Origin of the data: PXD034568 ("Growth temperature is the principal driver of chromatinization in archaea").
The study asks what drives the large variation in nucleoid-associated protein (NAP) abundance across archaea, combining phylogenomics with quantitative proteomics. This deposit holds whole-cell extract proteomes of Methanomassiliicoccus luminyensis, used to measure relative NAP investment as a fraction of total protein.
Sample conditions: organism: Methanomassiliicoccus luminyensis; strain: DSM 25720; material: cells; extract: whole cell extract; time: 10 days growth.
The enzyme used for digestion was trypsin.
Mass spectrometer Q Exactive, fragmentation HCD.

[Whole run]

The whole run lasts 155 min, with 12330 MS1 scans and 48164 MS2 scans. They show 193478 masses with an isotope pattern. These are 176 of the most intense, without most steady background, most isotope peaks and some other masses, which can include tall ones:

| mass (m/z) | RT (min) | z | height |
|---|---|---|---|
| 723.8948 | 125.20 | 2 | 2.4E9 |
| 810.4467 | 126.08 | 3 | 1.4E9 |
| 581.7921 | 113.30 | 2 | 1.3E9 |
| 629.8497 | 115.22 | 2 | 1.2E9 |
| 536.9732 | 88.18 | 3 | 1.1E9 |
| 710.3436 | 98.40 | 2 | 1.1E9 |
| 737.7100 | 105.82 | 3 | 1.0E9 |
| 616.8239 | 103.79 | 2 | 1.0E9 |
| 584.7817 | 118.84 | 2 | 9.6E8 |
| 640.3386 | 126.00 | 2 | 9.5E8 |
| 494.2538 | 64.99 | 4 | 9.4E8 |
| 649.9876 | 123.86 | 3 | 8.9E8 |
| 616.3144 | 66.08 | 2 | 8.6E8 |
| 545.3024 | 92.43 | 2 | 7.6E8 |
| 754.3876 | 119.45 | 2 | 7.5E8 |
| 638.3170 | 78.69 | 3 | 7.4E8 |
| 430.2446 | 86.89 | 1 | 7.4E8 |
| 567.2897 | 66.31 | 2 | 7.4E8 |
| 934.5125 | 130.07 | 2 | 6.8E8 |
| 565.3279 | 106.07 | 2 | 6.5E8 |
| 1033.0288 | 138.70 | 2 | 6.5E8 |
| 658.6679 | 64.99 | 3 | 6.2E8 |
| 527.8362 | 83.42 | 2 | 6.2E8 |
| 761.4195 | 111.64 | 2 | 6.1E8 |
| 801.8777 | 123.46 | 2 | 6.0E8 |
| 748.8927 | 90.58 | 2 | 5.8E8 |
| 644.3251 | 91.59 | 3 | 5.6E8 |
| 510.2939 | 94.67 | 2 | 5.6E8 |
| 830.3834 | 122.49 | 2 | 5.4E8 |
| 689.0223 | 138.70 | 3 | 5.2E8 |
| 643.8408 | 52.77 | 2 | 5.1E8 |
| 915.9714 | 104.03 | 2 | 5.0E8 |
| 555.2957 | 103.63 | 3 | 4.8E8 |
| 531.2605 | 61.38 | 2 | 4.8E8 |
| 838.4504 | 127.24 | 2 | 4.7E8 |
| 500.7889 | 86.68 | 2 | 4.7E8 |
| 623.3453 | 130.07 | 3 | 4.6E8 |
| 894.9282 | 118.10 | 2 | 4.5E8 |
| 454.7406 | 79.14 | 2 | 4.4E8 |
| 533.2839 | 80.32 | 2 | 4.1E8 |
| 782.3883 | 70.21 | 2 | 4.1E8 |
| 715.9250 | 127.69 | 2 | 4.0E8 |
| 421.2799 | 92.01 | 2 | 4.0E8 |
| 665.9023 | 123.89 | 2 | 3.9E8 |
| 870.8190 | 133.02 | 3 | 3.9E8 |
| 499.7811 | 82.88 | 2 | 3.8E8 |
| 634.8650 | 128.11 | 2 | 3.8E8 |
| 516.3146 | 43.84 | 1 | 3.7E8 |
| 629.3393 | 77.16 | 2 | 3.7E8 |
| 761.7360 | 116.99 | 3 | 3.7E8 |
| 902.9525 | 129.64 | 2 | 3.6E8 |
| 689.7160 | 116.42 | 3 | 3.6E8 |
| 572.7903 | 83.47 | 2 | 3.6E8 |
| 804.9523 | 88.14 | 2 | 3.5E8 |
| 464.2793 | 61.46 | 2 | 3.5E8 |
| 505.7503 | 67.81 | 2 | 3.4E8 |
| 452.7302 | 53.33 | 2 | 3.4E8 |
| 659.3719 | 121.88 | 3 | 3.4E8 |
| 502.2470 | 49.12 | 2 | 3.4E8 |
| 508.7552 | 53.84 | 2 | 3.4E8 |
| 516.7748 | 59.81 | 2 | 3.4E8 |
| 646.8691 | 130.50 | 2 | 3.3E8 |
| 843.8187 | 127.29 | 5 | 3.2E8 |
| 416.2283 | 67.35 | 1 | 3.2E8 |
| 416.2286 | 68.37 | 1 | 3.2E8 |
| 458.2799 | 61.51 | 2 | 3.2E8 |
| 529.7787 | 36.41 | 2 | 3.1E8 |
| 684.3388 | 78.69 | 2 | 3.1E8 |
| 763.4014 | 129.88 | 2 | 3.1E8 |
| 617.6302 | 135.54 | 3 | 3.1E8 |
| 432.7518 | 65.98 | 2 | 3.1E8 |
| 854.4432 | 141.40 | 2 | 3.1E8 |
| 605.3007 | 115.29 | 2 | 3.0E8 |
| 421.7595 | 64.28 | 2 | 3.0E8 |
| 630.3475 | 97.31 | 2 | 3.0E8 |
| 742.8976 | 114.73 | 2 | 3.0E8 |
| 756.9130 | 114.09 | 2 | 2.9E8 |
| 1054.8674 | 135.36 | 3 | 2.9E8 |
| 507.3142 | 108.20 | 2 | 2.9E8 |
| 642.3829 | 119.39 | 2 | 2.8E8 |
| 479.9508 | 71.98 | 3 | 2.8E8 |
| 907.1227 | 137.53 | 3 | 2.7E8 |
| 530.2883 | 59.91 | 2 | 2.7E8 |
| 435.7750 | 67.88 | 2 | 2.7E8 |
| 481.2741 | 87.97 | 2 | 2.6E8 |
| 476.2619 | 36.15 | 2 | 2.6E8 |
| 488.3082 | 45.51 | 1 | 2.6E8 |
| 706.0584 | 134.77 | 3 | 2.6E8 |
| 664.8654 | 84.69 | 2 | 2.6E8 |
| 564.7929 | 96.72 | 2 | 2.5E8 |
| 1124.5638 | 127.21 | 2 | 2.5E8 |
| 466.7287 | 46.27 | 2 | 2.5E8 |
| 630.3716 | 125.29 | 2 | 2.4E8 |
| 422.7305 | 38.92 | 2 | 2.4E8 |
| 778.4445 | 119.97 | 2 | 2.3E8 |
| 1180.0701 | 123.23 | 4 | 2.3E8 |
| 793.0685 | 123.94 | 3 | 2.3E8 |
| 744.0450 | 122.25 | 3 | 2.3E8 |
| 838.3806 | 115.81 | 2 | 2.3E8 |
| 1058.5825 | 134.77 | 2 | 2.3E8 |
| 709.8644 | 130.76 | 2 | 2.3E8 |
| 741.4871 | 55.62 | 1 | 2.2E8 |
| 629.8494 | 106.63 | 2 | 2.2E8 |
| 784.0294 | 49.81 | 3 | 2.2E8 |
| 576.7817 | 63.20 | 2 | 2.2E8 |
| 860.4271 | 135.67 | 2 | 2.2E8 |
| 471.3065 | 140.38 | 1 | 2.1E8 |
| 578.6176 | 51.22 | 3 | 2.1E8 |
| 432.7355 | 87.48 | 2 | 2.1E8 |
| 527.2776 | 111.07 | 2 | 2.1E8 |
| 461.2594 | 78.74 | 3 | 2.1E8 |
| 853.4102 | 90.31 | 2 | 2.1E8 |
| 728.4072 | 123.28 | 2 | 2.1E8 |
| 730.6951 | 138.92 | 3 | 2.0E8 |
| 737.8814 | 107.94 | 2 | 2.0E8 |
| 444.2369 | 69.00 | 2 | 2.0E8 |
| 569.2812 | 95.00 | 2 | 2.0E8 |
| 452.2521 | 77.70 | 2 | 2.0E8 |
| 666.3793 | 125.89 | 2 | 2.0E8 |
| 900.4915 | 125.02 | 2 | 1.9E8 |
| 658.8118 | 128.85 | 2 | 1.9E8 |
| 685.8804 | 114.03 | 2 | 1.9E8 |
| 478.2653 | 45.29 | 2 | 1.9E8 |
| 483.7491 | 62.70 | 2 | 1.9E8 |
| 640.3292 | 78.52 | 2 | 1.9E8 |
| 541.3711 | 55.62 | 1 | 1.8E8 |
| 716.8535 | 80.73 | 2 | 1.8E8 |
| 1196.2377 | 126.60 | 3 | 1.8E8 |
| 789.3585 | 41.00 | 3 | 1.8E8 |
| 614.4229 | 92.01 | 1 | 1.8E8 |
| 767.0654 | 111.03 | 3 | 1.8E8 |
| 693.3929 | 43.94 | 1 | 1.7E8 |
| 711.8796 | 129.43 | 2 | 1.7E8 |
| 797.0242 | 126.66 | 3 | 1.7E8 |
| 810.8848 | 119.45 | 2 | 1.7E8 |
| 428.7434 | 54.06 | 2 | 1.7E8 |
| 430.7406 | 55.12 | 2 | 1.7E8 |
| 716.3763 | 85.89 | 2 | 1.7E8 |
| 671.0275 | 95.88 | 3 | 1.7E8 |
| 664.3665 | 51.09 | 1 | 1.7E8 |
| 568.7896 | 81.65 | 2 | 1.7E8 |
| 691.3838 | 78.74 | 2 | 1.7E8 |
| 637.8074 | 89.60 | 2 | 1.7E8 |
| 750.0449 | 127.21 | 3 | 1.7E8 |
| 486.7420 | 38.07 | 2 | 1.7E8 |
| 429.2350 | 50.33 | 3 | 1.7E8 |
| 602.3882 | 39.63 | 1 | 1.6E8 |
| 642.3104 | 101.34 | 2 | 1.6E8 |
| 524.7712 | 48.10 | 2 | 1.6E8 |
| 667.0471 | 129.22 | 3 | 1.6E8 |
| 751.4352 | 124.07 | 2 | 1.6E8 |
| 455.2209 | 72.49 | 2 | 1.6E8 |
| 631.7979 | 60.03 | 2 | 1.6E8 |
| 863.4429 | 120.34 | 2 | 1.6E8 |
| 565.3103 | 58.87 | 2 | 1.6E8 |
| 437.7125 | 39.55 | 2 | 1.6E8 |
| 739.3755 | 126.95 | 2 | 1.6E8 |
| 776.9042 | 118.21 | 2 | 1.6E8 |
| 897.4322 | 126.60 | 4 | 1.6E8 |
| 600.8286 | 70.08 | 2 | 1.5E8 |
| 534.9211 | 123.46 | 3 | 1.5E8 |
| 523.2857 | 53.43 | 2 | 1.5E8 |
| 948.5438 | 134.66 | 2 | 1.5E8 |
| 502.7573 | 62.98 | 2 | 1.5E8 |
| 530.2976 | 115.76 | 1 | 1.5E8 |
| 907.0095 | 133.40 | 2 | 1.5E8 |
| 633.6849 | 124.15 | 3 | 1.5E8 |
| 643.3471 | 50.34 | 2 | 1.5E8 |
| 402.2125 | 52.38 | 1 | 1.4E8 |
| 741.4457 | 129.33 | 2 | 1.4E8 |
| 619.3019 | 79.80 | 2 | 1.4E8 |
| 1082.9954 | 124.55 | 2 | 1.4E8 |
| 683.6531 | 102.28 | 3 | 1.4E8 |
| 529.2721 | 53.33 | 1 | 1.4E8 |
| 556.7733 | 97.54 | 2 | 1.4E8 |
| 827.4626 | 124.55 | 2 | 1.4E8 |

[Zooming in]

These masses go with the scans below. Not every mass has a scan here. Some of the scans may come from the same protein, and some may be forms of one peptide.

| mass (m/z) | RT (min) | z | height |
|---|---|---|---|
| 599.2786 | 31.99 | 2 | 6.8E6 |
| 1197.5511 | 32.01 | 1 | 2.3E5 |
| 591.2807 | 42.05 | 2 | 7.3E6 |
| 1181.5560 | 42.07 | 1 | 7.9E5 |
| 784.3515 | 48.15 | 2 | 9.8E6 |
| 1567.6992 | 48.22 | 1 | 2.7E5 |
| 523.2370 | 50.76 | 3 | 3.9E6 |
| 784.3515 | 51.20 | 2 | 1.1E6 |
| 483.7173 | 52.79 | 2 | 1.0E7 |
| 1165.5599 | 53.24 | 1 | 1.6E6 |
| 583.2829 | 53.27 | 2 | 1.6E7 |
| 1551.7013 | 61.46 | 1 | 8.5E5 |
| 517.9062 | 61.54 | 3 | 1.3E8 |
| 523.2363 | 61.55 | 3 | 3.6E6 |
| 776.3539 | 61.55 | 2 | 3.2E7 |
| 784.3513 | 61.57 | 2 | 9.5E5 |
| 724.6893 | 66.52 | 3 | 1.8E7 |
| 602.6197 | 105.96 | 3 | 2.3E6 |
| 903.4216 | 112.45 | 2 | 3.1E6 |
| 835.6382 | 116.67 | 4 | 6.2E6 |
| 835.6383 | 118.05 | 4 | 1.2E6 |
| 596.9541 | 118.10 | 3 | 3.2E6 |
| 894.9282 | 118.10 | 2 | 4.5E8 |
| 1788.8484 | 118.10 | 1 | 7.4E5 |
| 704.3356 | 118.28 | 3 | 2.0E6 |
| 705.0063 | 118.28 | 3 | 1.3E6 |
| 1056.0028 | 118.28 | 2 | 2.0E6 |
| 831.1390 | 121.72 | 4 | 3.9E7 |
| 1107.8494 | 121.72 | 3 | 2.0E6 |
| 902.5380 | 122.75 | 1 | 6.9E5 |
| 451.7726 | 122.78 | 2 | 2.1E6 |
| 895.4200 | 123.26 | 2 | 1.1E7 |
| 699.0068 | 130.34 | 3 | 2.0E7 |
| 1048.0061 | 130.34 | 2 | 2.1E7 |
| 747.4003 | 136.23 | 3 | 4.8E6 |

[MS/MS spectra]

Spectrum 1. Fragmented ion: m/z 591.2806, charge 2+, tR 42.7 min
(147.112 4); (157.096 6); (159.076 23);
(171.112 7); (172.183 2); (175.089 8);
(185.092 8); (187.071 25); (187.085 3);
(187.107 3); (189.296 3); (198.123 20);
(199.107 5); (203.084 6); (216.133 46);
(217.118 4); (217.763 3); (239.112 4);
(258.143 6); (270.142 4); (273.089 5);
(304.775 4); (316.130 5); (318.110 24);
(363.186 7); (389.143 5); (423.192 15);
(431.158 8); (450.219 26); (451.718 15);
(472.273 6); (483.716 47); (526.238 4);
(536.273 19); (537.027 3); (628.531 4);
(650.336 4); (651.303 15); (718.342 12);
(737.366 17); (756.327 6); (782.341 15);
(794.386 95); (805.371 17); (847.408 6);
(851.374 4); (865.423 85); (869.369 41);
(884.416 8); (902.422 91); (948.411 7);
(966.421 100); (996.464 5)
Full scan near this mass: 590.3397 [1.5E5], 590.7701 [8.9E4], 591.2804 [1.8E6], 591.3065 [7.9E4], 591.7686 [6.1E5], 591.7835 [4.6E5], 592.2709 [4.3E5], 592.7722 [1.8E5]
What each peak is: y8 = 966.42; y8-64 = 902.42; y8^2 = 483.72; b2 = 216.13; y7 = 869.37; b2-18 = 198.12; y4 = 536.27; y7-64 = 805.37; y6 = 782.34; y8-64^2 = 451.72; y3 = 423.19; y5 = 651.30; y6-64 = 718.34; internal-PSMD = 431.16; y8-18 = 948.41; y4-64 = 472.27; y2-18 = 258.14; b2-17 = 199.11; internal-PSM = 316.13; y1 = 147.11
Possible identities:
- SKPSMDLM(+15.99)EK - 0.99

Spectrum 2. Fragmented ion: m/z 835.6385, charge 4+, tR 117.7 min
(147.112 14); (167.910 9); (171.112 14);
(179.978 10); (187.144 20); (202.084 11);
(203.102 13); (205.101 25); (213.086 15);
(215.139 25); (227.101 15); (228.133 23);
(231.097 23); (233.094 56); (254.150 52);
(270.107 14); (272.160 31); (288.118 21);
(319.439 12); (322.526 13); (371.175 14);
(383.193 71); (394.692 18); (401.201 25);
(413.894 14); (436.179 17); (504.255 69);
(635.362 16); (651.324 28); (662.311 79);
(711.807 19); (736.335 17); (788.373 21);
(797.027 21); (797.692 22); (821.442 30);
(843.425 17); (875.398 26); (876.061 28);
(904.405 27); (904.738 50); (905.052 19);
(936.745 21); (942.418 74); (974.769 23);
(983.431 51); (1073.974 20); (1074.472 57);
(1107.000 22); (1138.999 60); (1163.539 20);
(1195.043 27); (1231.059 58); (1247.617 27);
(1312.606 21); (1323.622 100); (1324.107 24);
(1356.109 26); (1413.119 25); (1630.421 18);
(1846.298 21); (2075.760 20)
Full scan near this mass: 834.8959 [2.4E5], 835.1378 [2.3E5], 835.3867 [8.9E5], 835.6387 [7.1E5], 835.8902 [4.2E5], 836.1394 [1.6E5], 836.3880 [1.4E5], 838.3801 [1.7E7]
What each peak is: b4-18 = 383.19; y5 = 504.26; y18^2 13C = 1074.47; b3-18 = 254.15; b26^3 = 983.43; b3 = 272.16; y6 = 651.32; y20^2 = 1195.04; b4 = 401.20; y7 = 788.37; y20^3 = 797.03; internal-GTE = 288.12; y18^2 = 1073.97; y7^2 = 394.69; internal-NSYA = 436.18; internal-GTE-18 = 270.11; b2 = 171.11; internal-GGS = 202.08
Possible identities:
- LGTEINSYALEMYERYPAAM(+15.99)ETHFGGSQR picked at isotope +2 - 0.65
- LGTEINSYALEM(+15.99)YERYPAAMETHFGGSQR picked at isotope +2 - 0.20
The doubt is over which residue is modified.

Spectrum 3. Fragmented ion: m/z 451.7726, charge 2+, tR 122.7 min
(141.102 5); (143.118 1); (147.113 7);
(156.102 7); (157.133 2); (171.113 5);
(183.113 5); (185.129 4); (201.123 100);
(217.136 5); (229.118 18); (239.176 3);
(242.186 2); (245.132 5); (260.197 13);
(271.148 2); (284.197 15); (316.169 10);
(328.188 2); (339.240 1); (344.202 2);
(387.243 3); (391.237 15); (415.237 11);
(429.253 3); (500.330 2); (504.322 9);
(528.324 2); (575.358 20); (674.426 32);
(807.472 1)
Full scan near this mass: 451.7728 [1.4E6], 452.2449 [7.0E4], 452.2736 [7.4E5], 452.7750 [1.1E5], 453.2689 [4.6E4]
What each peak is: a2 = 201.12; y6 = 674.43; y5 = 575.36; b2 = 229.12; internal-IVA = 284.20; y3 = 391.24; y2 = 260.20; internal-VAIM = 415.24; internal-AIM = 316.17; y4 = 504.32; y1 = 147.11; internal-IM-28 = 217.14; internal-IM = 245.13; internal-VA = 171.11; internal-AI = 185.13; internal-AIML = 429.25; b3 = 328.19; internal-AI-28 = 157.13; y2-18 = 242.19; internal-VA-28 = 143.12
Possible identities:
- DIVAIMLK - 0.95

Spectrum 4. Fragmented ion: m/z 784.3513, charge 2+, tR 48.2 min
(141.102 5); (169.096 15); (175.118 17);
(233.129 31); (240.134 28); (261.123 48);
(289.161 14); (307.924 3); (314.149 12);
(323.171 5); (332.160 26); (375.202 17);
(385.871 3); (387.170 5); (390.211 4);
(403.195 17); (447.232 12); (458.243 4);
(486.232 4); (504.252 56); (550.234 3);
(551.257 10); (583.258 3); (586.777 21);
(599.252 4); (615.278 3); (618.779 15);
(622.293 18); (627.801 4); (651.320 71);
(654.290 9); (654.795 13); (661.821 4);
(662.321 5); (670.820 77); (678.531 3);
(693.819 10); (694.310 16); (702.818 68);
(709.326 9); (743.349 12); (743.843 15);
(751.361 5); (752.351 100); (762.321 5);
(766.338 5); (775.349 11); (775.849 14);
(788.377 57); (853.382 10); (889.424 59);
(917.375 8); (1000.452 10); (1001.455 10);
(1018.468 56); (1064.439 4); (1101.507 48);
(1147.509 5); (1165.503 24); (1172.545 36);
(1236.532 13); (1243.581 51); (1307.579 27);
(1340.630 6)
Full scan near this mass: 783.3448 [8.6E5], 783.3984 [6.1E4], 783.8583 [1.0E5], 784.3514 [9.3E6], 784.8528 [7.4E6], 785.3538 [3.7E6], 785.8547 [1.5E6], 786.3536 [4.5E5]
What each peak is: precursor-64^2 = 752.35; y13-64^2 = 670.82; y6 = 651.32; y13^2 = 702.82; y8 = 889.42; y7 = 788.38; y9 = 1018.47; y5 = 504.25; y12-64 = 1243.58; y10-64 = 1101.51; b2 = 261.12; y11-64 = 1172.55; a2 = 233.13; internal-PAA = 240.13; y12 = 1307.58; b3 = 332.16; y10 = 1165.50; y11-64^2 = 586.78; y12-64^2 = 622.29; b4 = 403.20; y1 = 175.12; a4 = 375.20; y13-17^2 = 694.31; internal-PA = 169.10; y11^2 = 618.78; precursor-18^2 13C = 775.85; y12^2 13C = 654.80; y11 = 1236.53; b3-18 = 314.15; y4 = 447.23; precursor-18^2 = 775.35; y9-18 13C = 1001.46; b8-64 = 853.38; y9-18 = 1000.45; y10-64^2 = 551.26; y13-18^2 = 693.82; y12^2 = 654.29; b8 = 917.38; y13-64 = 1340.63; internal-PAAM(+15.99) = 387.17; b7-18 = 762.32; internal-PA-28 = 141.10; b5-64 = 486.23; y3 = 390.21; b9 = 1064.44; y10^2 = 583.26; b6-64 = 615.28; b5 = 550.23
Possible identities:
- YPAAM(+15.99)ETHFGGSQR - 0.99

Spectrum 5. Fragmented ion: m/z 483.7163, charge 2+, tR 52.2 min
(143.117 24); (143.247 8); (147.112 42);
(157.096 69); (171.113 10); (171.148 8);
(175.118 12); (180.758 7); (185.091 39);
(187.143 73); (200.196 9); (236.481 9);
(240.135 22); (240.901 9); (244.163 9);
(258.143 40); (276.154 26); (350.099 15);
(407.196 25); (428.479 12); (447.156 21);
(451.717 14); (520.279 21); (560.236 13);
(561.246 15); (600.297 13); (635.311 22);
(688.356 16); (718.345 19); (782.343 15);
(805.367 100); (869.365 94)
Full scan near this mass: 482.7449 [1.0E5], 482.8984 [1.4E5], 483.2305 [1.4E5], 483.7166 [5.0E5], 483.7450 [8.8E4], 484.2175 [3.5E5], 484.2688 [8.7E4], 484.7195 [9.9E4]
Relative to scan 1, this peptide measures about 215.13 Da lighter. Shared peaks include scan 1's y1, y6 and y7.
What each peak is: y7 = 869.37; a2 = 157.10; y1 = 147.11; y2-18 = 258.14; b2 = 185.09; y2 = 276.15; y3 = 407.20; y5 = 635.31; b4 = 447.16; y4 = 520.28; y6-64 = 718.35; internal-SM(+15.99)D = 350.10; y6 = 782.34; precursor-64^2 = 451.72; b5 = 560.24
Possible identities:
- PSM(+15.99)DLMEK - 0.99

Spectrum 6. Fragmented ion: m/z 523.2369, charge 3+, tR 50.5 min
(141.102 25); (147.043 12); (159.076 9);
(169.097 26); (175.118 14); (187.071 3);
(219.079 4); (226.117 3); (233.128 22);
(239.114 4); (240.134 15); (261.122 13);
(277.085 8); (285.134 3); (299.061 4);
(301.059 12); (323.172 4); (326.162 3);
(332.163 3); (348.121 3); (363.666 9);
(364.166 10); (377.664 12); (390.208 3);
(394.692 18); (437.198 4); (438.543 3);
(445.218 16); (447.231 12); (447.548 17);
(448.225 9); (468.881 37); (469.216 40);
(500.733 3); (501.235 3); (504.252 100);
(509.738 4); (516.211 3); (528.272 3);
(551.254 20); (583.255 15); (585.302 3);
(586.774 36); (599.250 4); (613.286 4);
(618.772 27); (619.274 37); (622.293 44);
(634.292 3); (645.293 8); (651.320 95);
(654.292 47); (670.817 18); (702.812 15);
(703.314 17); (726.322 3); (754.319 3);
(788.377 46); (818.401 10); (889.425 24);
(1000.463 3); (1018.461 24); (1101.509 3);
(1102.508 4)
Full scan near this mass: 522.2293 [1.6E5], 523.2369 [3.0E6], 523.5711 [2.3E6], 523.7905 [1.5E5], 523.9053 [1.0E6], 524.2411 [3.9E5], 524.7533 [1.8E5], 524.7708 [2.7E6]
Same neutral mass as scan 4, at another charge, but 2 min later. Recurring here: scan 4's y6, y7, y8, y9, y10^2, y11^2, y12^2 and y13^2.
What each peak is: y5 = 504.25; y6 = 651.32; y12^2 = 654.29; y7 = 788.38; y12-64^2 = 622.29; y13^3 13C = 469.22; y13^3 = 468.88; y11^2 13C = 619.27; y11-64^2 = 586.77; y11^2 = 618.77; internal-PA = 169.10; internal-PA-28 = 141.10; y9 = 1018.46; y8 = 889.43; a2 = 233.13; y10-64^2 = 551.25; y7^2 = 394.69; y13-64^2 = 670.82; y13^2 13C = 703.31; y8^2 = 445.22; y10^2 = 583.26; internal-PAA = 240.13; y13^2 = 702.81; y1 = 175.12; b2 = 261.12; y4 = 447.23; y12-18^2 = 645.29; internal-M(+15.99)E = 277.09; internal-AM(+15.99) = 219.08; y10-64 13C = 1102.51; y9^2 = 509.74; internal-TH = 239.11; y10-64 = 1101.51; y6-17 = 634.29; y3 = 390.21; b3 = 332.16; y6^2 = 326.16; y9-18^2 13C = 501.24; y9-18 = 1000.46; internal-AM(+15.99)E = 348.12; internal-HF = 285.13; internal-PAAM(+15.99)E = 516.21; y9-18^2 = 500.73
Possible identities:
- YPAAM(+15.99)ETHFGGSQR - 0.99

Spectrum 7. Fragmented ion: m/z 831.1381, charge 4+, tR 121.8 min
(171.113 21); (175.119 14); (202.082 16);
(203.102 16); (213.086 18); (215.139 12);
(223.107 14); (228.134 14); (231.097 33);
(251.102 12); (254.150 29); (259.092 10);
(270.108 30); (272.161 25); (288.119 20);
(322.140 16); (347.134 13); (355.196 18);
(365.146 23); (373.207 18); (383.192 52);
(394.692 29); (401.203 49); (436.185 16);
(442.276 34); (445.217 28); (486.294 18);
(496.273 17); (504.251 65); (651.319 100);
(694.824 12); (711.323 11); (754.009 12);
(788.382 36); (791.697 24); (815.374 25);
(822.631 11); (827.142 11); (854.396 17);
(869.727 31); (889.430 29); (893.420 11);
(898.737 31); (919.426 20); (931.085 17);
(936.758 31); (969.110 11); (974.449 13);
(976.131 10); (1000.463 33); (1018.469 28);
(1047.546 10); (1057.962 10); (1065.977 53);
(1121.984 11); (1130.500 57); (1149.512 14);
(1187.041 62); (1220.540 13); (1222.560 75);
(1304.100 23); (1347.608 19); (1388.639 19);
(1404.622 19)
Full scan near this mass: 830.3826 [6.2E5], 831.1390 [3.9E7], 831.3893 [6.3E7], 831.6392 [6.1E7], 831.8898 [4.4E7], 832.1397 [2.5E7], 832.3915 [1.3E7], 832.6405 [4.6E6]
Relative to scan 6, the neutral mass is about 1753.83 Da heavier. Recurring here: that scan's y1, y5, y6, y7, y7^2, y8, y8^2 and y9.
What each peak is: y6 = 651.32; y21^2 = 1222.56; y5 = 504.25; y20^2 = 1187.04; y19^2 = 1130.50; y18^2 = 1065.98; b4-18 = 383.19; b4 = 401.20; y7 = 788.38; y17^2 = 1000.46; internal-TE = 231.10; y23^3 = 898.74; y24^3 = 936.76; y22^3 = 869.73; internal-GTE-18 = 270.11; b3-18 = 254.15; y8 = 889.43; y7^2 = 394.69; y9 = 1018.47; y8^2 = 445.22; b3 = 272.16; y21^3 = 815.37; y20^3 = 791.70; y22^2 = 1304.10; internal-NSY = 365.15; b2 = 171.11; internal-GTE = 288.12; y24^2 = 1404.62; y13 = 1388.64; y23^2 = 1347.61; a4 = 373.21; internal-TE-18 = 213.09; b5-18 = 496.27; y15^2 = 854.40; internal-TE-28 = 203.10; internal-SYA = 322.14; internal-NS = 202.08; internal-NSYA = 436.19; internal-IN = 228.13; internal-SY-28 = 223.11; y10 = 1149.51; y1 = 175.12; y25^3 = 974.45; internal-NSY-18 = 347.13; y11 = 1220.54; internal-SY = 251.10; y19^3 = 754.01; y13^2 = 694.82; y19-17^2 = 1121.98
Possible identities:
- LGTEINSYALEMYERYPAAMETHFGGSQR - 0.99

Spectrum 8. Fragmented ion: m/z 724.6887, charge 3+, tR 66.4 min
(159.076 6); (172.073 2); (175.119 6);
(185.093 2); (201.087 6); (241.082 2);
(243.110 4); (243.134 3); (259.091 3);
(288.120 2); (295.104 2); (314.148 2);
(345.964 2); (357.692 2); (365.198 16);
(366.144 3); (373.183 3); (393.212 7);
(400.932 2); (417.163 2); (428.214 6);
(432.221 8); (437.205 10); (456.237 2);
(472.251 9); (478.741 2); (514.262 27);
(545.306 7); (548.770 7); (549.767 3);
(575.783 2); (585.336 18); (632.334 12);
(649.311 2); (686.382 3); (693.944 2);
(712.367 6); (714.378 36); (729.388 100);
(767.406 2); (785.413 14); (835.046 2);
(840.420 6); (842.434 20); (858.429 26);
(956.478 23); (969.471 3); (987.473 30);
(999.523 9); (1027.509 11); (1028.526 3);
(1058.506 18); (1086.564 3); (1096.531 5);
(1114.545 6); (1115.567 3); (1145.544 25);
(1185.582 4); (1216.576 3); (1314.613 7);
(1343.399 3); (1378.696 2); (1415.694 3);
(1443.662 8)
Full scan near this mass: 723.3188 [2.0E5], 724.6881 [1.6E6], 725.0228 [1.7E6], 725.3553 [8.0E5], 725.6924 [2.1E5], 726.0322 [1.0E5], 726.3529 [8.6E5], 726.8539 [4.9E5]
What each peak is: y7^2 = 428.21; y19^2 = 1028.53; b14 = 1415.69; y8 = 969.47; y9^2 = 549.77; b3 = 288.12
Possible identities:
- DTARGITAVMGENVM(+15.99)FDVTK picked at isotope +1 - 0.45

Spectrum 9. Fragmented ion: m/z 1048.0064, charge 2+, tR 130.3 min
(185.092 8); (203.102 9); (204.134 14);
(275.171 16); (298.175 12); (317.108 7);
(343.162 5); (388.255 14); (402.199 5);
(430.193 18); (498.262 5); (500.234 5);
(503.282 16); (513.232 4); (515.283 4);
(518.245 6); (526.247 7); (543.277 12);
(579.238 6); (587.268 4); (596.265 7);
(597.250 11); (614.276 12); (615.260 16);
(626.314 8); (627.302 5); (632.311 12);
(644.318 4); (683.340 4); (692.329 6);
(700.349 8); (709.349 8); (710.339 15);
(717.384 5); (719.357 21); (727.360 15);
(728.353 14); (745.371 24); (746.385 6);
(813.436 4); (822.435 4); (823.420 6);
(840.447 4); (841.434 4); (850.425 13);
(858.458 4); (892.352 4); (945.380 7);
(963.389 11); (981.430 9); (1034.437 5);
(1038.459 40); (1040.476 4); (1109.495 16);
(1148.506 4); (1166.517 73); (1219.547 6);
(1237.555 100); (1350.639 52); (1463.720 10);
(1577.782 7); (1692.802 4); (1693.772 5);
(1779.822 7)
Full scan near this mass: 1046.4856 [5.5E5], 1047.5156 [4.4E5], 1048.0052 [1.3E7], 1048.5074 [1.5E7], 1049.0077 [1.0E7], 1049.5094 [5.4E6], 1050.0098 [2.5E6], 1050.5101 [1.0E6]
What each peak is: y13 = 1237.56; y12 = 1166.52; y14 = 1350.64; y10 = 1038.46; b7 = 745.37; y7 = 719.36; internal-LSDN = 430.19; y11 = 1109.50; y5 = 503.28; y3 = 275.17; b6-17 = 615.26; b7-18 = 727.36; y4 = 388.26; y2 = 204.13; b6-18 = 614.28; b3-18 = 298.18; y15 = 1463.72; y9 = 981.43; b2 = 203.10; b2-18 = 185.09; y18 = 1779.82; internal-SDN = 317.11; b5 = 518.25; y13-18 = 1219.55; internal-DNL = 343.16; b5-18 = 500.23; y17 = 1692.80; b8-17 = 841.43; b8 = 858.46; b8-18 = 840.45; y12-18 = 1148.51
Possible identities:
- TTLSDNLIAGAGMMSEDLAGK - 0.99

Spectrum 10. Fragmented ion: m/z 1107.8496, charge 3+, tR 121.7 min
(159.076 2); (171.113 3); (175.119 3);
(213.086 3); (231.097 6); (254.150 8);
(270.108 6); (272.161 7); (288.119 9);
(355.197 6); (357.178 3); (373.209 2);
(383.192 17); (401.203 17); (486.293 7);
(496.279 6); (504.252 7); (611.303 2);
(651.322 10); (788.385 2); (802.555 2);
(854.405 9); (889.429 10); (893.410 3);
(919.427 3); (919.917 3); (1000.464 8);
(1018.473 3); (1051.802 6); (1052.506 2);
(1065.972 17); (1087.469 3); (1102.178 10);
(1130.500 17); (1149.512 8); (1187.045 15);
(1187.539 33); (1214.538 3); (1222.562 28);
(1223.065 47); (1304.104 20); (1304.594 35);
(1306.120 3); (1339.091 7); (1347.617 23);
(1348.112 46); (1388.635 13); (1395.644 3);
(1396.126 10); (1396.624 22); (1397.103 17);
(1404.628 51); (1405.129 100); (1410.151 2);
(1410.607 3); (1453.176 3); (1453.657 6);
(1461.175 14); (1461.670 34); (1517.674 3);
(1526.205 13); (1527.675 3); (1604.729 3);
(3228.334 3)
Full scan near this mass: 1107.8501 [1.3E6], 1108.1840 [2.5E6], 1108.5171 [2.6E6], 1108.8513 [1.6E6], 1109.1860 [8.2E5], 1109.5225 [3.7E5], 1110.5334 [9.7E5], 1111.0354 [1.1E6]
The same neutral mass as scan 7, at another charge and at about the same time. The peaks in common include that scan's y17^2, y18^2, y19^2, y20^2, y21^2, y22^2, y23^2 and y24^2.
What each peak is: y24^2 13C = 1405.13; y24^2 = 1404.63; y21^2 13C = 1223.07; y23^2 13C = 1348.11; y25^2 13C = 1461.67; y20^2 13C = 1187.54; y21^2 = 1222.56; y23^2 = 1347.62; y24-17^2 13C = 1396.62; y22^2 = 1304.10; b4 = 401.20; b4-18 = 383.19; y19^2 = 1130.50; y18^2 = 1065.97; y20^2 = 1187.05; y25^2 = 1461.18; y13 = 1388.64; precursor-17^3 = 1102.18; y8 = 889.43; y24-17^2 = 1396.13; y6 = 651.32; internal-GTE = 288.12; y15^2 = 854.41; b3-18 = 254.15; y10 = 1149.51; y17^2 = 1000.46; y5 = 504.25; y23-17^2 = 1339.09; b3 = 272.16; internal-GTE-18 = 270.11; b5-18 = 496.28; internal-TE = 231.10; y1 = 175.12; b2 = 171.11; internal-EIN = 357.18; y9 = 1018.47; y28^2 = 1604.73; internal-TE-18 = 213.09; a4 = 373.21; internal-GT = 159.08; b6-17 = 611.30; y7 = 788.39
Possible identities:
- LGTEINSYALEMYERYPAAMETHFGGSQR - 0.99

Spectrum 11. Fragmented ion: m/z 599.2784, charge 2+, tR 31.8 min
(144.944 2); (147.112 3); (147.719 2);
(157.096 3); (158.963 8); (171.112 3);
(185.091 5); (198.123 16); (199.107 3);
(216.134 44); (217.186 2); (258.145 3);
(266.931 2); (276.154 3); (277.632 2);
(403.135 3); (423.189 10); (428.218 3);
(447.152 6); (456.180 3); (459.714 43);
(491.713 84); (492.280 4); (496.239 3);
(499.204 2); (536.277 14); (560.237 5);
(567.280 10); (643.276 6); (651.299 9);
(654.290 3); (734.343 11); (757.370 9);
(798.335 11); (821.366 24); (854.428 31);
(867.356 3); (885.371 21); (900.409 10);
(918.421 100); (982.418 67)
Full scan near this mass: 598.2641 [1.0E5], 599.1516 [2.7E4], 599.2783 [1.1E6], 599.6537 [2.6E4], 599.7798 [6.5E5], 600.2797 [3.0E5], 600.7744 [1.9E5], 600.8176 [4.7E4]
Relative to scan 1, the neutral mass is about 16.00 Da heavier. Shared peaks include that scan's b2, y1, y3, y4 and y5. Shifted by that mass, divided by the ion's charge: scan 1's y6 to 798.34, y7 to 885.37, y8 to 982.42, y8^2 to 491.71.
What each peak is: y8-64 = 918.42; y8^2 = 491.71; y8 = 982.42; b2 = 216.13; y8-64^2 = 459.71; y7-64 = 821.37; y7 = 885.37; b2-18 = 198.12; y4 = 536.28; y6 = 798.34; y3 = 423.19; precursor-64^2 = 567.28; y5 = 651.30; internal-PSM(+15.99)D = 447.15; internal-PSM(+15.99)DL = 560.24; internal-PS = 185.09; y1 = 147.11; internal-PS-28 = 157.10; y7-18 = 867.36; y2-18 = 258.15; y2 = 276.15; b2-17 = 199.11
Possible identities:
- SKPSM(+15.99)DLM(+15.99)EK - 0.99

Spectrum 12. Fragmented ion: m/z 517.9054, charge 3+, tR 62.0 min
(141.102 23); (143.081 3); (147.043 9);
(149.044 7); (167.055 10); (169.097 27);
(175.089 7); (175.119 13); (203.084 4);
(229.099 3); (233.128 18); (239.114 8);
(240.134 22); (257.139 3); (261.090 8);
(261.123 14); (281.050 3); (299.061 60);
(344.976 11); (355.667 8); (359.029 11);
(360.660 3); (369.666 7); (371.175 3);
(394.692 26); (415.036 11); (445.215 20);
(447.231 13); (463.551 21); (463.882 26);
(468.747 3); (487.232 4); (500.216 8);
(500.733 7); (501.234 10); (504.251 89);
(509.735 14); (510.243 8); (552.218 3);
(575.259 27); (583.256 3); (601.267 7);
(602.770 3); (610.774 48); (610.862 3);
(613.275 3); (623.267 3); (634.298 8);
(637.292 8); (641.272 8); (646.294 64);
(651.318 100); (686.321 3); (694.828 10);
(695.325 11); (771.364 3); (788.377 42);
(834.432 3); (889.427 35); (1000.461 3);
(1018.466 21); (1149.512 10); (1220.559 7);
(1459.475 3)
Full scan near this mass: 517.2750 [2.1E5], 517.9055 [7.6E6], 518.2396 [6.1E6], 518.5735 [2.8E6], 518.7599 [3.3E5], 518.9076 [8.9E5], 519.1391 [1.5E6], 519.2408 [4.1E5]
Against scan 4, the neutral mass is about 15.99 Da lighter. The peaks in common include scan 4's b2, y1, y4, y5, y6, y7, y8 and y9. Shifted by that mass, divided by the ion's charge: that scan's y10 to 1149.51, y10^2 to 575.26, y11 to 1220.56, y11^2 to 610.77, y12^2 to 646.29.
What each peak is: y6 = 651.32; y5 = 504.25; y12^2 = 646.29; y11^2 = 610.77; y7 = 788.38; y8 = 889.43; y10^2 = 575.26; internal-PA = 169.10; y13^3 13C = 463.88; y7^2 = 394.69; internal-PA-28 = 141.10; internal-PAA = 240.13; y9 = 1018.47; y13^3 = 463.55; y8^2 = 445.22; a2 = 233.13; y9^2 = 509.74; b2 = 261.12; y4 = 447.23; y1 = 175.12; y13^2 13C = 695.33; y13^2 = 694.83; y10 = 1149.51; internal-PAAME = 500.22; y12-18^2 = 637.29; y6-17 = 634.30; internal-ME = 261.09; internal-TH = 239.11; internal-AM-28 = 175.09; y11 = 1220.56; y9-18^2 = 500.73; internal-PAAMET = 601.27; internal-AM = 203.08; internal-AA = 143.08; y9-18 = 1000.46; internal-PAAM = 371.18
Possible identities:
- YPAAMETHFGGSQR - 0.99

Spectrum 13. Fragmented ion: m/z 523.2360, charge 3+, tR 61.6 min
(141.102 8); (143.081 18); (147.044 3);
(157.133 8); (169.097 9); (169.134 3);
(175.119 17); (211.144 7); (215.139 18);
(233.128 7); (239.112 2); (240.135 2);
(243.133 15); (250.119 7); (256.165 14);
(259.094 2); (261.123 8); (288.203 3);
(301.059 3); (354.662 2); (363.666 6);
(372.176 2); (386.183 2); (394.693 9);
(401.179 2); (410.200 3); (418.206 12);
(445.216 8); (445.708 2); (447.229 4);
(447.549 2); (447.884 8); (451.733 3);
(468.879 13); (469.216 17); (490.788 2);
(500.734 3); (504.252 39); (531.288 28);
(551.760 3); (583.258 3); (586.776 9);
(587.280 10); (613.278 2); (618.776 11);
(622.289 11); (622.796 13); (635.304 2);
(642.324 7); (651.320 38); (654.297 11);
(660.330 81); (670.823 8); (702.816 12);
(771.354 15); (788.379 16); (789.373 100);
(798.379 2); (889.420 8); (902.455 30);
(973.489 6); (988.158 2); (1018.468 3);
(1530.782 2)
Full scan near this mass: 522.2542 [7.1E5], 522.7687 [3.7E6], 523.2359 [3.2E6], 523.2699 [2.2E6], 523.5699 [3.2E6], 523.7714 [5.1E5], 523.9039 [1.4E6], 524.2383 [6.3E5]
Same neutral mass as scan 4, in a different charge state, but 13 min later. Recurring here: that scan's y6, y7, y8, y9, y10^2, y11^2, y12^2 and y13^2.
What each peak is: y5 = 504.25; y6 = 651.32; y13^3 13C = 469.22; y1 = 175.12; y7 = 788.38; y7-17 = 771.35; y12-64^2 13C = 622.80; y13^3 = 468.88; y13^2 = 702.82; y12-64^2 = 622.29; y12^2 = 654.30; y11^2 = 618.78; y11-64^2 13C = 587.28; y11-64^2 = 586.78; y7^2 = 394.69; y13-64^2 = 670.82; y8 = 889.42; b2 = 261.12; y8^2 = 445.22; a2 = 233.13; y4 = 447.23; y9 = 1018.47; y9-18^2 = 500.73; y10^2 = 583.26; internal-PAA = 240.14; y7-17^2 = 386.18
Possible identities:
- YPAAM(+15.99)ETHFGGSQR - 0.99

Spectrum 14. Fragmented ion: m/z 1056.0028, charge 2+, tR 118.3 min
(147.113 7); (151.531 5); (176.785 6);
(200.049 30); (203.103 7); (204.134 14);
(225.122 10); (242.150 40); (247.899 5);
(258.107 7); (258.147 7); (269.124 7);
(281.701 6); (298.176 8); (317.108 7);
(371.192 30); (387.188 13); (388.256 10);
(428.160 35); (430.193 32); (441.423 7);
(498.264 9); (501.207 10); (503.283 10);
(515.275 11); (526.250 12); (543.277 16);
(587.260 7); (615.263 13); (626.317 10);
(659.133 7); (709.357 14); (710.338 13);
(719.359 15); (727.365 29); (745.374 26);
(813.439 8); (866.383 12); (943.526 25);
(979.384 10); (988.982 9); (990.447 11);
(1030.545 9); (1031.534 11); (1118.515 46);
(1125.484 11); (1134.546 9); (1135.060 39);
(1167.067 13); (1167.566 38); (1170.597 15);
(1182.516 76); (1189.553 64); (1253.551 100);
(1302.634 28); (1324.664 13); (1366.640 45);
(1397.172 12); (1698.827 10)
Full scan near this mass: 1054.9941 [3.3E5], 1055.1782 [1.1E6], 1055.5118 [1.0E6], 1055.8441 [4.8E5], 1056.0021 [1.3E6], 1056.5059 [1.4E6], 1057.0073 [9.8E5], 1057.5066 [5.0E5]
Compared with scan 9, this peptide measures about 15.99 Da heavier. The peaks in common include scan 9's b2, b7, y2, y4, y5 and y7. Shifted by that mass: scan 9's y11 to 1125.48, y12 to 1182.52, y13 to 1253.55, y14 to 1366.64.
What each peak is: y13 = 1253.55; y12 = 1182.52; y13-64 = 1189.55; y12-64 = 1118.52; y14 = 1366.64; internal-IAG = 242.15; internal-LSDN = 430.19; b7-18 = 727.37; y14-64 = 1302.63; b7 = 745.37; y7 = 719.36; y2 = 204.13; b6-17 = 615.26; y11 = 1125.48; y5 = 503.28; y4 = 388.26; b3-18 = 298.18; y3-17 = 258.15; internal-SDN = 317.11; b2 = 203.10; y1 = 147.11
Possible identities:
- TTLSDNLIAGAGMM(+15.99)SEDLAGK - 0.85
- TTLSDNLIAGAGM(+15.99)MSEDLAGK - 0.10
The doubt is over which residue is modified.

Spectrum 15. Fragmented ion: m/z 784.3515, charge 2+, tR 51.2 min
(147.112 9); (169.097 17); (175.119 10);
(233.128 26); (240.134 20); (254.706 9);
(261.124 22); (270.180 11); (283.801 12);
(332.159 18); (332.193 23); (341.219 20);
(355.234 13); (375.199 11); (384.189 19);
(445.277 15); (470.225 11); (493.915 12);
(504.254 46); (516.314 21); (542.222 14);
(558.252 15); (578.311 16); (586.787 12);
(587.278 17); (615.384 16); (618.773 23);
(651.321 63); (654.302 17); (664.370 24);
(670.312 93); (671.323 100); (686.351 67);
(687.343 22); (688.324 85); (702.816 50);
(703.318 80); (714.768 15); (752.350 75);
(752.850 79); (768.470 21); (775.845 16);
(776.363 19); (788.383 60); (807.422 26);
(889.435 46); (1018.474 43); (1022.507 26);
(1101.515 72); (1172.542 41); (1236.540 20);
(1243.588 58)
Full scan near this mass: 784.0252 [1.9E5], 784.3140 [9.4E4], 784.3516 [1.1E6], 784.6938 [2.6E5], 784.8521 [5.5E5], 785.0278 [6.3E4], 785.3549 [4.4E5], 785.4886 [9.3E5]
The same precursor as scan 4, but 3 min later. Shared peaks include scan 4's y6, y7, y8, y9, y11, y11^2, y12^2 and y13^2.
What each peak is: y13^2 13C = 703.32; precursor-64^2 13C = 752.85; precursor-64^2 = 752.35; y10-64 = 1101.52; y6 = 651.32; y7 = 788.38; y12-64 = 1243.59; y13^2 = 702.82; y5 = 504.25; y8 = 889.44; y9 = 1018.47; y11-64 = 1172.54; a2 = 233.13; y11^2 = 618.77; b2 = 261.12; internal-PAA = 240.13; y11 = 1236.54; b3 = 332.16; y12^2 = 654.30; precursor-17^2 = 775.85; y1 = 175.12
Possible identities:
- YPAAM(+15.99)ETHFGGSQR - 0.99

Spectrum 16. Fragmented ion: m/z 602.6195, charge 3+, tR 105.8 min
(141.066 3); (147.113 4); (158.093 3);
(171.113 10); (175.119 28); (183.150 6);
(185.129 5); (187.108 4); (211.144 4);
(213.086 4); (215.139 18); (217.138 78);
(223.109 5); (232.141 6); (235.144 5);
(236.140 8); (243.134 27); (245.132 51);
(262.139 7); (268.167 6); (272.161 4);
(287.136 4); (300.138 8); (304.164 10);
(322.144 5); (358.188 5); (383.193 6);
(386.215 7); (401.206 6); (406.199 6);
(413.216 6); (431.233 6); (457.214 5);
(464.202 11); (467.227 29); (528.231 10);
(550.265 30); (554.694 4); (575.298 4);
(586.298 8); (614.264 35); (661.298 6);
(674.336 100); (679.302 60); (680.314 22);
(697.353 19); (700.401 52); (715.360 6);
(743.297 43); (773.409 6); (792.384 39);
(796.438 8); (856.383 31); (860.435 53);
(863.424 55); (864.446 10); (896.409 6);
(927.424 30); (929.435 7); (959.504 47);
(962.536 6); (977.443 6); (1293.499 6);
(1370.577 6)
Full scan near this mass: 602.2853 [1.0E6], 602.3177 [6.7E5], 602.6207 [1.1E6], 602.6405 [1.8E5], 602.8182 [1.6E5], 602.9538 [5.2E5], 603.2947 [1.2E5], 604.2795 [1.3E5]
What each peak is: y5-64 = 679.30; y7-64 = 863.42; y5 = 743.30; y4 = 614.26; y6 = 856.38; y4-64 = 550.27; y7 = 927.42; y3 = 467.23; y1 = 175.12; b7-18 = 697.35; b2 = 171.11; y2 = 304.16; b4 = 401.21; b7 = 715.36; b4-18 = 383.19; y2-17 = 287.14; b3 = 272.16; y1-17 = 158.09
Possible identities:
- LGTEINSYALEM(+15.99)YER picked at isotope +1 - 0.99

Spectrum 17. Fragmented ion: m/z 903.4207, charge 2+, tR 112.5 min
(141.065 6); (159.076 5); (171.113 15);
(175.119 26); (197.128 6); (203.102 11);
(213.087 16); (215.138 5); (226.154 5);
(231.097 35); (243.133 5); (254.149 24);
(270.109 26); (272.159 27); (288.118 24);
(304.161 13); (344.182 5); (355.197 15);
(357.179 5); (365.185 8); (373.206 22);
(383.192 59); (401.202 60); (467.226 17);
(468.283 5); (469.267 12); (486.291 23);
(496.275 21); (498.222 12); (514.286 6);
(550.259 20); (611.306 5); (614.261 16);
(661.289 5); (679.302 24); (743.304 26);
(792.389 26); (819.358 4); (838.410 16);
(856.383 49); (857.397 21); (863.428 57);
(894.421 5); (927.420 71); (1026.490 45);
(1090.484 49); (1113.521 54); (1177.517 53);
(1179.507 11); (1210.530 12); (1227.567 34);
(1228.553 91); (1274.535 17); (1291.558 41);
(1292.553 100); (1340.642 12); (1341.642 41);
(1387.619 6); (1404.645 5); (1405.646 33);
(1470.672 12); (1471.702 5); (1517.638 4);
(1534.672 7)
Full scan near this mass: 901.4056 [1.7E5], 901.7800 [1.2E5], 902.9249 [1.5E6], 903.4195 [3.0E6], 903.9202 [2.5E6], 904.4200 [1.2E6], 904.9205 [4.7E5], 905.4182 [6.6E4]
What each peak is: y10 13C = 1292.55; y7 = 927.42; b4 = 401.20; b4-18 = 383.19; y7-64 = 863.43; y9-64 = 1113.52; y9 = 1177.52; y6 = 856.38; y8 = 1090.48; y8-64 = 1026.49; y10 = 1291.56; y11-64 13C = 1341.64; internal-TE = 231.10; y10-64 = 1227.57; y11 13C = 1405.65; b3 = 272.16; y6-64 = 792.39; internal-GTE-18 = 270.11; y5 = 743.30; y1 = 175.12; y5-64 = 679.30; internal-GTE = 288.12; b3-18 = 254.15; a5 = 486.29; a4 = 373.21; b5-18 = 496.28; y4-64 = 550.26; y3 = 467.23; y10-17 = 1274.54; internal-TE-18 = 213.09; y4 = 614.26; b2 = 171.11; y2 = 304.16; y11-64 = 1340.64; internal-TE-28 = 203.10; y11-17 = 1387.62; internal-GT-18 = 141.07; b5 = 514.29; internal-TEI = 344.18; internal-EI-28 = 215.14; y11 = 1404.65; b6-17 = 611.31; internal-GT = 159.08; internal-EI = 243.13
Possible identities:
- LGTEINSYALEM(+15.99)YER picked at isotope +1 - 0.50
- LGTEIN(+0.98)SYALEM(+15.99)YER - 0.40
The 1 Da shift has two readings: isotope or deamidation.

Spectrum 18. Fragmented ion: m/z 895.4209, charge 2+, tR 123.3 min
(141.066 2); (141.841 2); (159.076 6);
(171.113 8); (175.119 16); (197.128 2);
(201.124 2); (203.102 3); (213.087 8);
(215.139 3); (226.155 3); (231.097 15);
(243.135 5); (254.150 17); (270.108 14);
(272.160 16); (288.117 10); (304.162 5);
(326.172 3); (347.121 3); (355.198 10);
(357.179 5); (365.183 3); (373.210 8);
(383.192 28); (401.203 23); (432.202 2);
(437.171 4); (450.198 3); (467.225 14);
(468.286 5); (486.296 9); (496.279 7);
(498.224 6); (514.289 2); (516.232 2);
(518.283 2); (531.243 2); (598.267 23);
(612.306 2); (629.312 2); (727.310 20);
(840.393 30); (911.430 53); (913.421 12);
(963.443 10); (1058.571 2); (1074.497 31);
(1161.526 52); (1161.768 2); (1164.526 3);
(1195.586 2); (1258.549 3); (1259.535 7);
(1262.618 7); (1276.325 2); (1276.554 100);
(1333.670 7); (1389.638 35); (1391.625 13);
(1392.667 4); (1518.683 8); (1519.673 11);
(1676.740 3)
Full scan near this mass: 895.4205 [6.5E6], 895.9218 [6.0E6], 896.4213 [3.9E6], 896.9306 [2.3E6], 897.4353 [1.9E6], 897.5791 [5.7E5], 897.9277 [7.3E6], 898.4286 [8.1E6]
Compared with scan 7, this peptide measures about 1531.70 Da lighter. The peaks in common include that scan's b2, b3, b4 and y1.
What each peak is: y10 = 1276.55; y7 = 911.43; y9 = 1161.53; y11 = 1389.64; y8 = 1074.50; y6 = 840.39; b4-18 = 383.19; b4 = 401.20; y4 = 598.27; y5 = 727.31; b3-18 = 254.15; y1 = 175.12; b3 = 272.16; internal-TE = 231.10; internal-GTE-18 = 270.11; y3 = 467.23; internal-GTE = 288.12; a5 = 486.30; y12 = 1518.68; internal-TE-18 = 213.09; b2 = 171.11; a4 = 373.21; y10-17 = 1259.54; b5-18 = 496.28; internal-GT = 159.08; y2 = 304.16; internal-EI = 243.14; internal-N(+0.98)SYA = 437.17; internal-EI-28 = 215.14; y10-18 = 1258.55; internal-TE-28 = 203.10; y3-17 = 450.20; y14 = 1676.74; internal-GT-18 = 141.07; b6 = 629.31; b5 = 514.29
Possible identities:
- LGTEIN(+0.98)SYALEMYER - 0.99

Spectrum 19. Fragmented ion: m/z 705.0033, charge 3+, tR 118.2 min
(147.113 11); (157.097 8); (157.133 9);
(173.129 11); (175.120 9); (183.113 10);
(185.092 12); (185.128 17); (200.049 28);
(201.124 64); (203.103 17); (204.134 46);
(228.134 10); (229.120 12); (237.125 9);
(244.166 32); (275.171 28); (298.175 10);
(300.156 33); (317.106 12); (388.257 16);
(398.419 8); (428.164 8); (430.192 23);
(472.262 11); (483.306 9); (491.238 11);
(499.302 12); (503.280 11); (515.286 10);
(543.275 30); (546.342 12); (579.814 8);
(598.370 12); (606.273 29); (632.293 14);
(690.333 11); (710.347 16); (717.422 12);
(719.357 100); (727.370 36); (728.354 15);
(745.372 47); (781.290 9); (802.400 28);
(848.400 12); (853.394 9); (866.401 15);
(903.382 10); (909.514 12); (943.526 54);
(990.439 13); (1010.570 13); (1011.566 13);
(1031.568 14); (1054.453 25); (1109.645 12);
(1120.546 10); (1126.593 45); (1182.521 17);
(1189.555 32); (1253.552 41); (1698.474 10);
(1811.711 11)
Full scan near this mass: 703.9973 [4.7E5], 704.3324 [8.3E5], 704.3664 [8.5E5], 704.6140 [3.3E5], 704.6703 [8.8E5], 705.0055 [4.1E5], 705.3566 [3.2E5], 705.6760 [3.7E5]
What each peak is: y7 = 719.36; b7 = 745.37; y2 = 204.13; y13 = 1253.55; b7-18 = 727.37; internal-DLA = 300.16; y13-64 = 1189.56; y3 = 275.17; y8-64 = 802.40; y10 = 1054.45; internal-LSDN = 430.19; y12 = 1182.52; b2 = 203.10; y4 = 388.26; y8 = 866.40; b7-17 = 728.35; b6 = 632.29; b2-18 = 185.09; y5 = 503.28; y1 = 147.11; b3-18 = 298.18
Possible identities:
- TTLSDNLIAGAGMM(+15.99)SEDLAGK picked at isotope +2 - 0.85

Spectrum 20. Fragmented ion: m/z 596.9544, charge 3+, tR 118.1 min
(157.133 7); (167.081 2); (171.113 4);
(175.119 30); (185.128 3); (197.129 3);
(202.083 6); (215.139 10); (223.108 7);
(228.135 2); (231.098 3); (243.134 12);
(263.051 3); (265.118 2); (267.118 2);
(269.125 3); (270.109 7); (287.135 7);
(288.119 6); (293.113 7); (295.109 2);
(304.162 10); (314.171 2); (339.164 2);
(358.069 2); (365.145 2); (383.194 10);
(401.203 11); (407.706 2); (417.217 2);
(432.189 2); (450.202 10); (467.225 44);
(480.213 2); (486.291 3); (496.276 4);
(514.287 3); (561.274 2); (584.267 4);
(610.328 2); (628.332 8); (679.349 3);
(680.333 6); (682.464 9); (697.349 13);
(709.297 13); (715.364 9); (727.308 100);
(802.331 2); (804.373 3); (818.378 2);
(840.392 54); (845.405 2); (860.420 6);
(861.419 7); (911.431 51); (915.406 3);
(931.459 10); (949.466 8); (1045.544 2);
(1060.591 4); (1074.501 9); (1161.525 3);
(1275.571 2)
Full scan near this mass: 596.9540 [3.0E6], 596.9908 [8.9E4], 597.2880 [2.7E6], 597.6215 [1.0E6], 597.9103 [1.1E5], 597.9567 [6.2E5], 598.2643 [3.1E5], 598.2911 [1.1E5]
Compared with scan 18, the neutral mass is about 0.99 Da lighter. Shared peaks include that scan's y1, y2, y3, y5, y6, y7, y8 and y9. Moved by the same mass: scan 18's b6 to 628.33, y10 to 1275.57.
What each peak is: y5 = 727.31; y6 = 840.39; y7 = 911.43; y3 = 467.23; y1 = 175.12; y5-18 = 709.30; b7-18 = 697.35; internal-EI = 243.13; b4 = 401.20; b4-18 = 383.19; internal-EI-28 = 215.14; y2 = 304.16; y3-17 = 450.20; b9-18 = 931.46; y8 = 1074.50; b7 = 715.36; b9 = 949.47; b6 = 628.33; internal-YE = 293.11; internal-AL-28 = 157.13; y2-17 = 287.14; internal-GTE-18 = 270.11; b8-18 13C = 861.42; internal-GTE = 288.12; b8-18 = 860.42; internal-NS = 202.08; b2 = 171.11; b5-18 = 496.28; a5 = 486.29; y9 = 1161.53; internal-AL = 185.13; internal-TE = 231.10; b5 = 514.29; internal-NSY = 365.15; b6-18 = 610.33; internal-ALE = 314.17; y10 = 1275.57; internal-IN = 228.14; internal-MY-28 = 267.12; internal-YE-28 = 265.12; internal-MY = 295.11
Possible identities:
- LGTEINSYALEMYER - 0.99

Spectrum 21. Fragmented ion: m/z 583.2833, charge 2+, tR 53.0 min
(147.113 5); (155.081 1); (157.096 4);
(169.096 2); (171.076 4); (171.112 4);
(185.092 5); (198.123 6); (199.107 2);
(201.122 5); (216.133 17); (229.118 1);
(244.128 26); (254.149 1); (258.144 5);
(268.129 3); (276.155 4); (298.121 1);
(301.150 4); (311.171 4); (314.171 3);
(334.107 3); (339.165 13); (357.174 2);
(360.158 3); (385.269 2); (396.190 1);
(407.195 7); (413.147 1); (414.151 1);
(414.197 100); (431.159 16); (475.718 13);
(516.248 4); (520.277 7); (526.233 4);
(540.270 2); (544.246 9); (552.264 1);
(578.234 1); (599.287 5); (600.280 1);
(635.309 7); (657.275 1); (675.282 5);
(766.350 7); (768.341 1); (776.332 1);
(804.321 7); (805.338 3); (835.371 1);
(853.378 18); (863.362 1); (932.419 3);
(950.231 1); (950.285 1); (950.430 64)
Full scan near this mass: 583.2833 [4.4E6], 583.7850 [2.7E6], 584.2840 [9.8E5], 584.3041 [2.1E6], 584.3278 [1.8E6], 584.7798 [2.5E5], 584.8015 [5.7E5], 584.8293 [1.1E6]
Against scan 1, the neutral mass is about 15.99 Da lighter. Recurring here: that scan's b2 and y1. Moved by the same mass: that scan's y3 to 407.20, y4 to 520.28, y5 to 635.31, y6 to 766.35, y7 to 853.38.
What each peak is: y8 = 950.43; y7 = 853.38; b2 = 216.13; internal-PSMD = 431.16; y8^2 = 475.72; internal-PSMDL = 544.25; y3 = 407.20; y4 = 520.28; y6 = 766.35; y5 = 635.31; b2-18 = 198.12; y1 = 147.11; y2-18 = 258.14; internal-PSMDLM = 675.28; y2 = 276.16; y8-18 = 932.42; internal-MDL = 360.16; internal-SMD = 334.11; b2-17 = 199.11; y7-18 = 835.37
Possible identities:
- SKPSMDLMEK - 0.99

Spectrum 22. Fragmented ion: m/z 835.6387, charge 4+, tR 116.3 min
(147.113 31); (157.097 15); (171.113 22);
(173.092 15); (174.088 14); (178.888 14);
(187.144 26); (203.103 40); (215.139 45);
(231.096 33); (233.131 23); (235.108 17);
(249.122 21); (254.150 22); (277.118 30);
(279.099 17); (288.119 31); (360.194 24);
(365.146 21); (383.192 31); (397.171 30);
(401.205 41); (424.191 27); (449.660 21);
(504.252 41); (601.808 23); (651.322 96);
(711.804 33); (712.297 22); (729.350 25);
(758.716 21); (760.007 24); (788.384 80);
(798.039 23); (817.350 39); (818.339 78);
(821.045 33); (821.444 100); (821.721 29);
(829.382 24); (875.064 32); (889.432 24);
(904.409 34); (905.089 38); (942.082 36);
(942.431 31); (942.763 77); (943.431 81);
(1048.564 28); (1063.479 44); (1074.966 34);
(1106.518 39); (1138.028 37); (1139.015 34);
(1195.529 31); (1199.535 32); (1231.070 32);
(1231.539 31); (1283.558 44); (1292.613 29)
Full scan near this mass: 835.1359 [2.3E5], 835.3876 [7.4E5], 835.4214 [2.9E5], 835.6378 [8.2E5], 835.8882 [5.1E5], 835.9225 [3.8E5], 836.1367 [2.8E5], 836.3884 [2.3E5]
What each peak is: y6 = 651.32; y7 = 788.38; b4 = 401.21; y5 = 504.25; y24^3 = 942.08; y22^3 = 875.06; b4-18 = 383.19; internal-GTE = 288.12; y8 = 889.43; b3-18 = 254.15; b2 = 171.11; internal-NSY = 365.15
Possible identities:
- LGTEINSYALEMYERYPAAM(+15.99)ETHFGGSQR picked at isotope +2 - 0.55
- LGTEINSYALEM(+15.99)YERYPAAMETHFGGSQR picked at isotope +2 - 0.30
The doubt is over which residue is modified.

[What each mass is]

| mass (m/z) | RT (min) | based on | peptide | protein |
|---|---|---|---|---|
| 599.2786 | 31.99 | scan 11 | SKPSM(+15.99)DLM(+15.99)EK | mcrA |
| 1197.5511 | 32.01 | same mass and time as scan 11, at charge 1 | SKPSM(+15.99)DLM(+15.99)EK | mcrA |
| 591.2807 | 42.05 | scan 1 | SKPSMDLM(+15.99)EK | mcrA |
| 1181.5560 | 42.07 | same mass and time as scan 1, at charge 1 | SKPSMDLM(+15.99)EK | mcrA |
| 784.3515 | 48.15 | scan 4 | YPAAM(+15.99)ETHFGGSQR | mcrA |
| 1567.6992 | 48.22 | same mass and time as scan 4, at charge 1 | YPAAM(+15.99)ETHFGGSQR | mcrA |
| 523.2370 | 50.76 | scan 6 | YPAAM(+15.99)ETHFGGSQR | mcrA |
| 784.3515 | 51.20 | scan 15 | YPAAM(+15.99)ETHFGGSQR | mcrA |
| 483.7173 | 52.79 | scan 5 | PSM(+15.99)DLMEK | mcrA |
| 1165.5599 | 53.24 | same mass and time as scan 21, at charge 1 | SKPSMDLMEK | mcrA |
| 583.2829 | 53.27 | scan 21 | SKPSMDLMEK | mcrA |
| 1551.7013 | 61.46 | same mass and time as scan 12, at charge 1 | YPAAMETHFGGSQR | mcrA |
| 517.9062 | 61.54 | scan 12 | YPAAMETHFGGSQR | mcrA |
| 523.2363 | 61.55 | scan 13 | YPAAM(+15.99)ETHFGGSQR | mcrA |
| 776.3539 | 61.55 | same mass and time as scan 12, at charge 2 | YPAAMETHFGGSQR | mcrA |
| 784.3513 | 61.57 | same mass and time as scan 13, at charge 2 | YPAAM(+15.99)ETHFGGSQR | mcrA |
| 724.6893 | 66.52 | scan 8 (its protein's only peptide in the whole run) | DTARGITAVMGENVM(+15.99)FDVTK picked at isotope +1 (only a guess) | fusA, if the peptide is right (rests on one peptide) |
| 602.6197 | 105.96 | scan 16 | LGTEINSYALEM(+15.99)YER picked at isotope +1 | mcrA |
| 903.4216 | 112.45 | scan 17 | LGTEINSYALEM(+15.99)YER picked at isotope +1 (uncertain) | mcrA |
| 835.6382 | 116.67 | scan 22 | LGTEINSYALEMYERYPAAM(+15.99)ETHFGGSQR picked at isotope +2 (site uncertain) | mcrA |
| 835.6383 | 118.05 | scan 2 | LGTEINSYALEMYERYPAAM(+15.99)ETHFGGSQR picked at isotope +2 (site uncertain) | mcrA |
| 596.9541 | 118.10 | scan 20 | LGTEINSYALEMYER | mcrA |
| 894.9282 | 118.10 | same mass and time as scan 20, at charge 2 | LGTEINSYALEMYER | mcrA |
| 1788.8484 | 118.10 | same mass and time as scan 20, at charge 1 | LGTEINSYALEMYER | mcrA |
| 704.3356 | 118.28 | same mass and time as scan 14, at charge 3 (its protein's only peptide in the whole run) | TTLSDNLIAGAGMM(+15.99)SEDLAGK (site uncertain) | fusA (rests on one peptide) |
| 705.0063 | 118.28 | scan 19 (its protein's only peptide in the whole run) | TTLSDNLIAGAGMM(+15.99)SEDLAGK picked at isotope +2 | fusA (rests on one peptide) |
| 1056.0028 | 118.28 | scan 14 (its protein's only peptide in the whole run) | TTLSDNLIAGAGMM(+15.99)SEDLAGK (site uncertain) | fusA (rests on one peptide) |
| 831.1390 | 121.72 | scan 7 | LGTEINSYALEMYERYPAAMETHFGGSQR | mcrA |
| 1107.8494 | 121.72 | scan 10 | LGTEINSYALEMYERYPAAMETHFGGSQR | mcrA |
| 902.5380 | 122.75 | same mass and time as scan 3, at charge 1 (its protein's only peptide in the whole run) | DIVAIMLK | Trimethylamine methyltransferase corrinoid protein (R9T5M6) (rests on one peptide) |
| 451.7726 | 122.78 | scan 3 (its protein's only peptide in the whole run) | DIVAIMLK | Trimethylamine methyltransferase corrinoid protein (R9T5M6) (rests on one peptide) |
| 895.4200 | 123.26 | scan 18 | LGTEIN(+0.98)SYALEMYER | mcrA |
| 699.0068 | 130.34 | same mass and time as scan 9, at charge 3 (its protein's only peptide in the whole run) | TTLSDNLIAGAGMMSEDLAGK | fusA (rests on one peptide) |
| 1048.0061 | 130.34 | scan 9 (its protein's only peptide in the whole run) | TTLSDNLIAGAGMMSEDLAGK | fusA (rests on one peptide) |
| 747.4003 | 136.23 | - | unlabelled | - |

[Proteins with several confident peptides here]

- Scans 1, 2, 4, 5, 6, 7, 10, 11, 12, 13, 15, 16, 17, 18, 20, 21 and 22: 5 peptides of McrA (mcrA, G3EKH7, Methanomassiliicoccus luminyensis). These scans cover residues 39-77 of its 152 residues.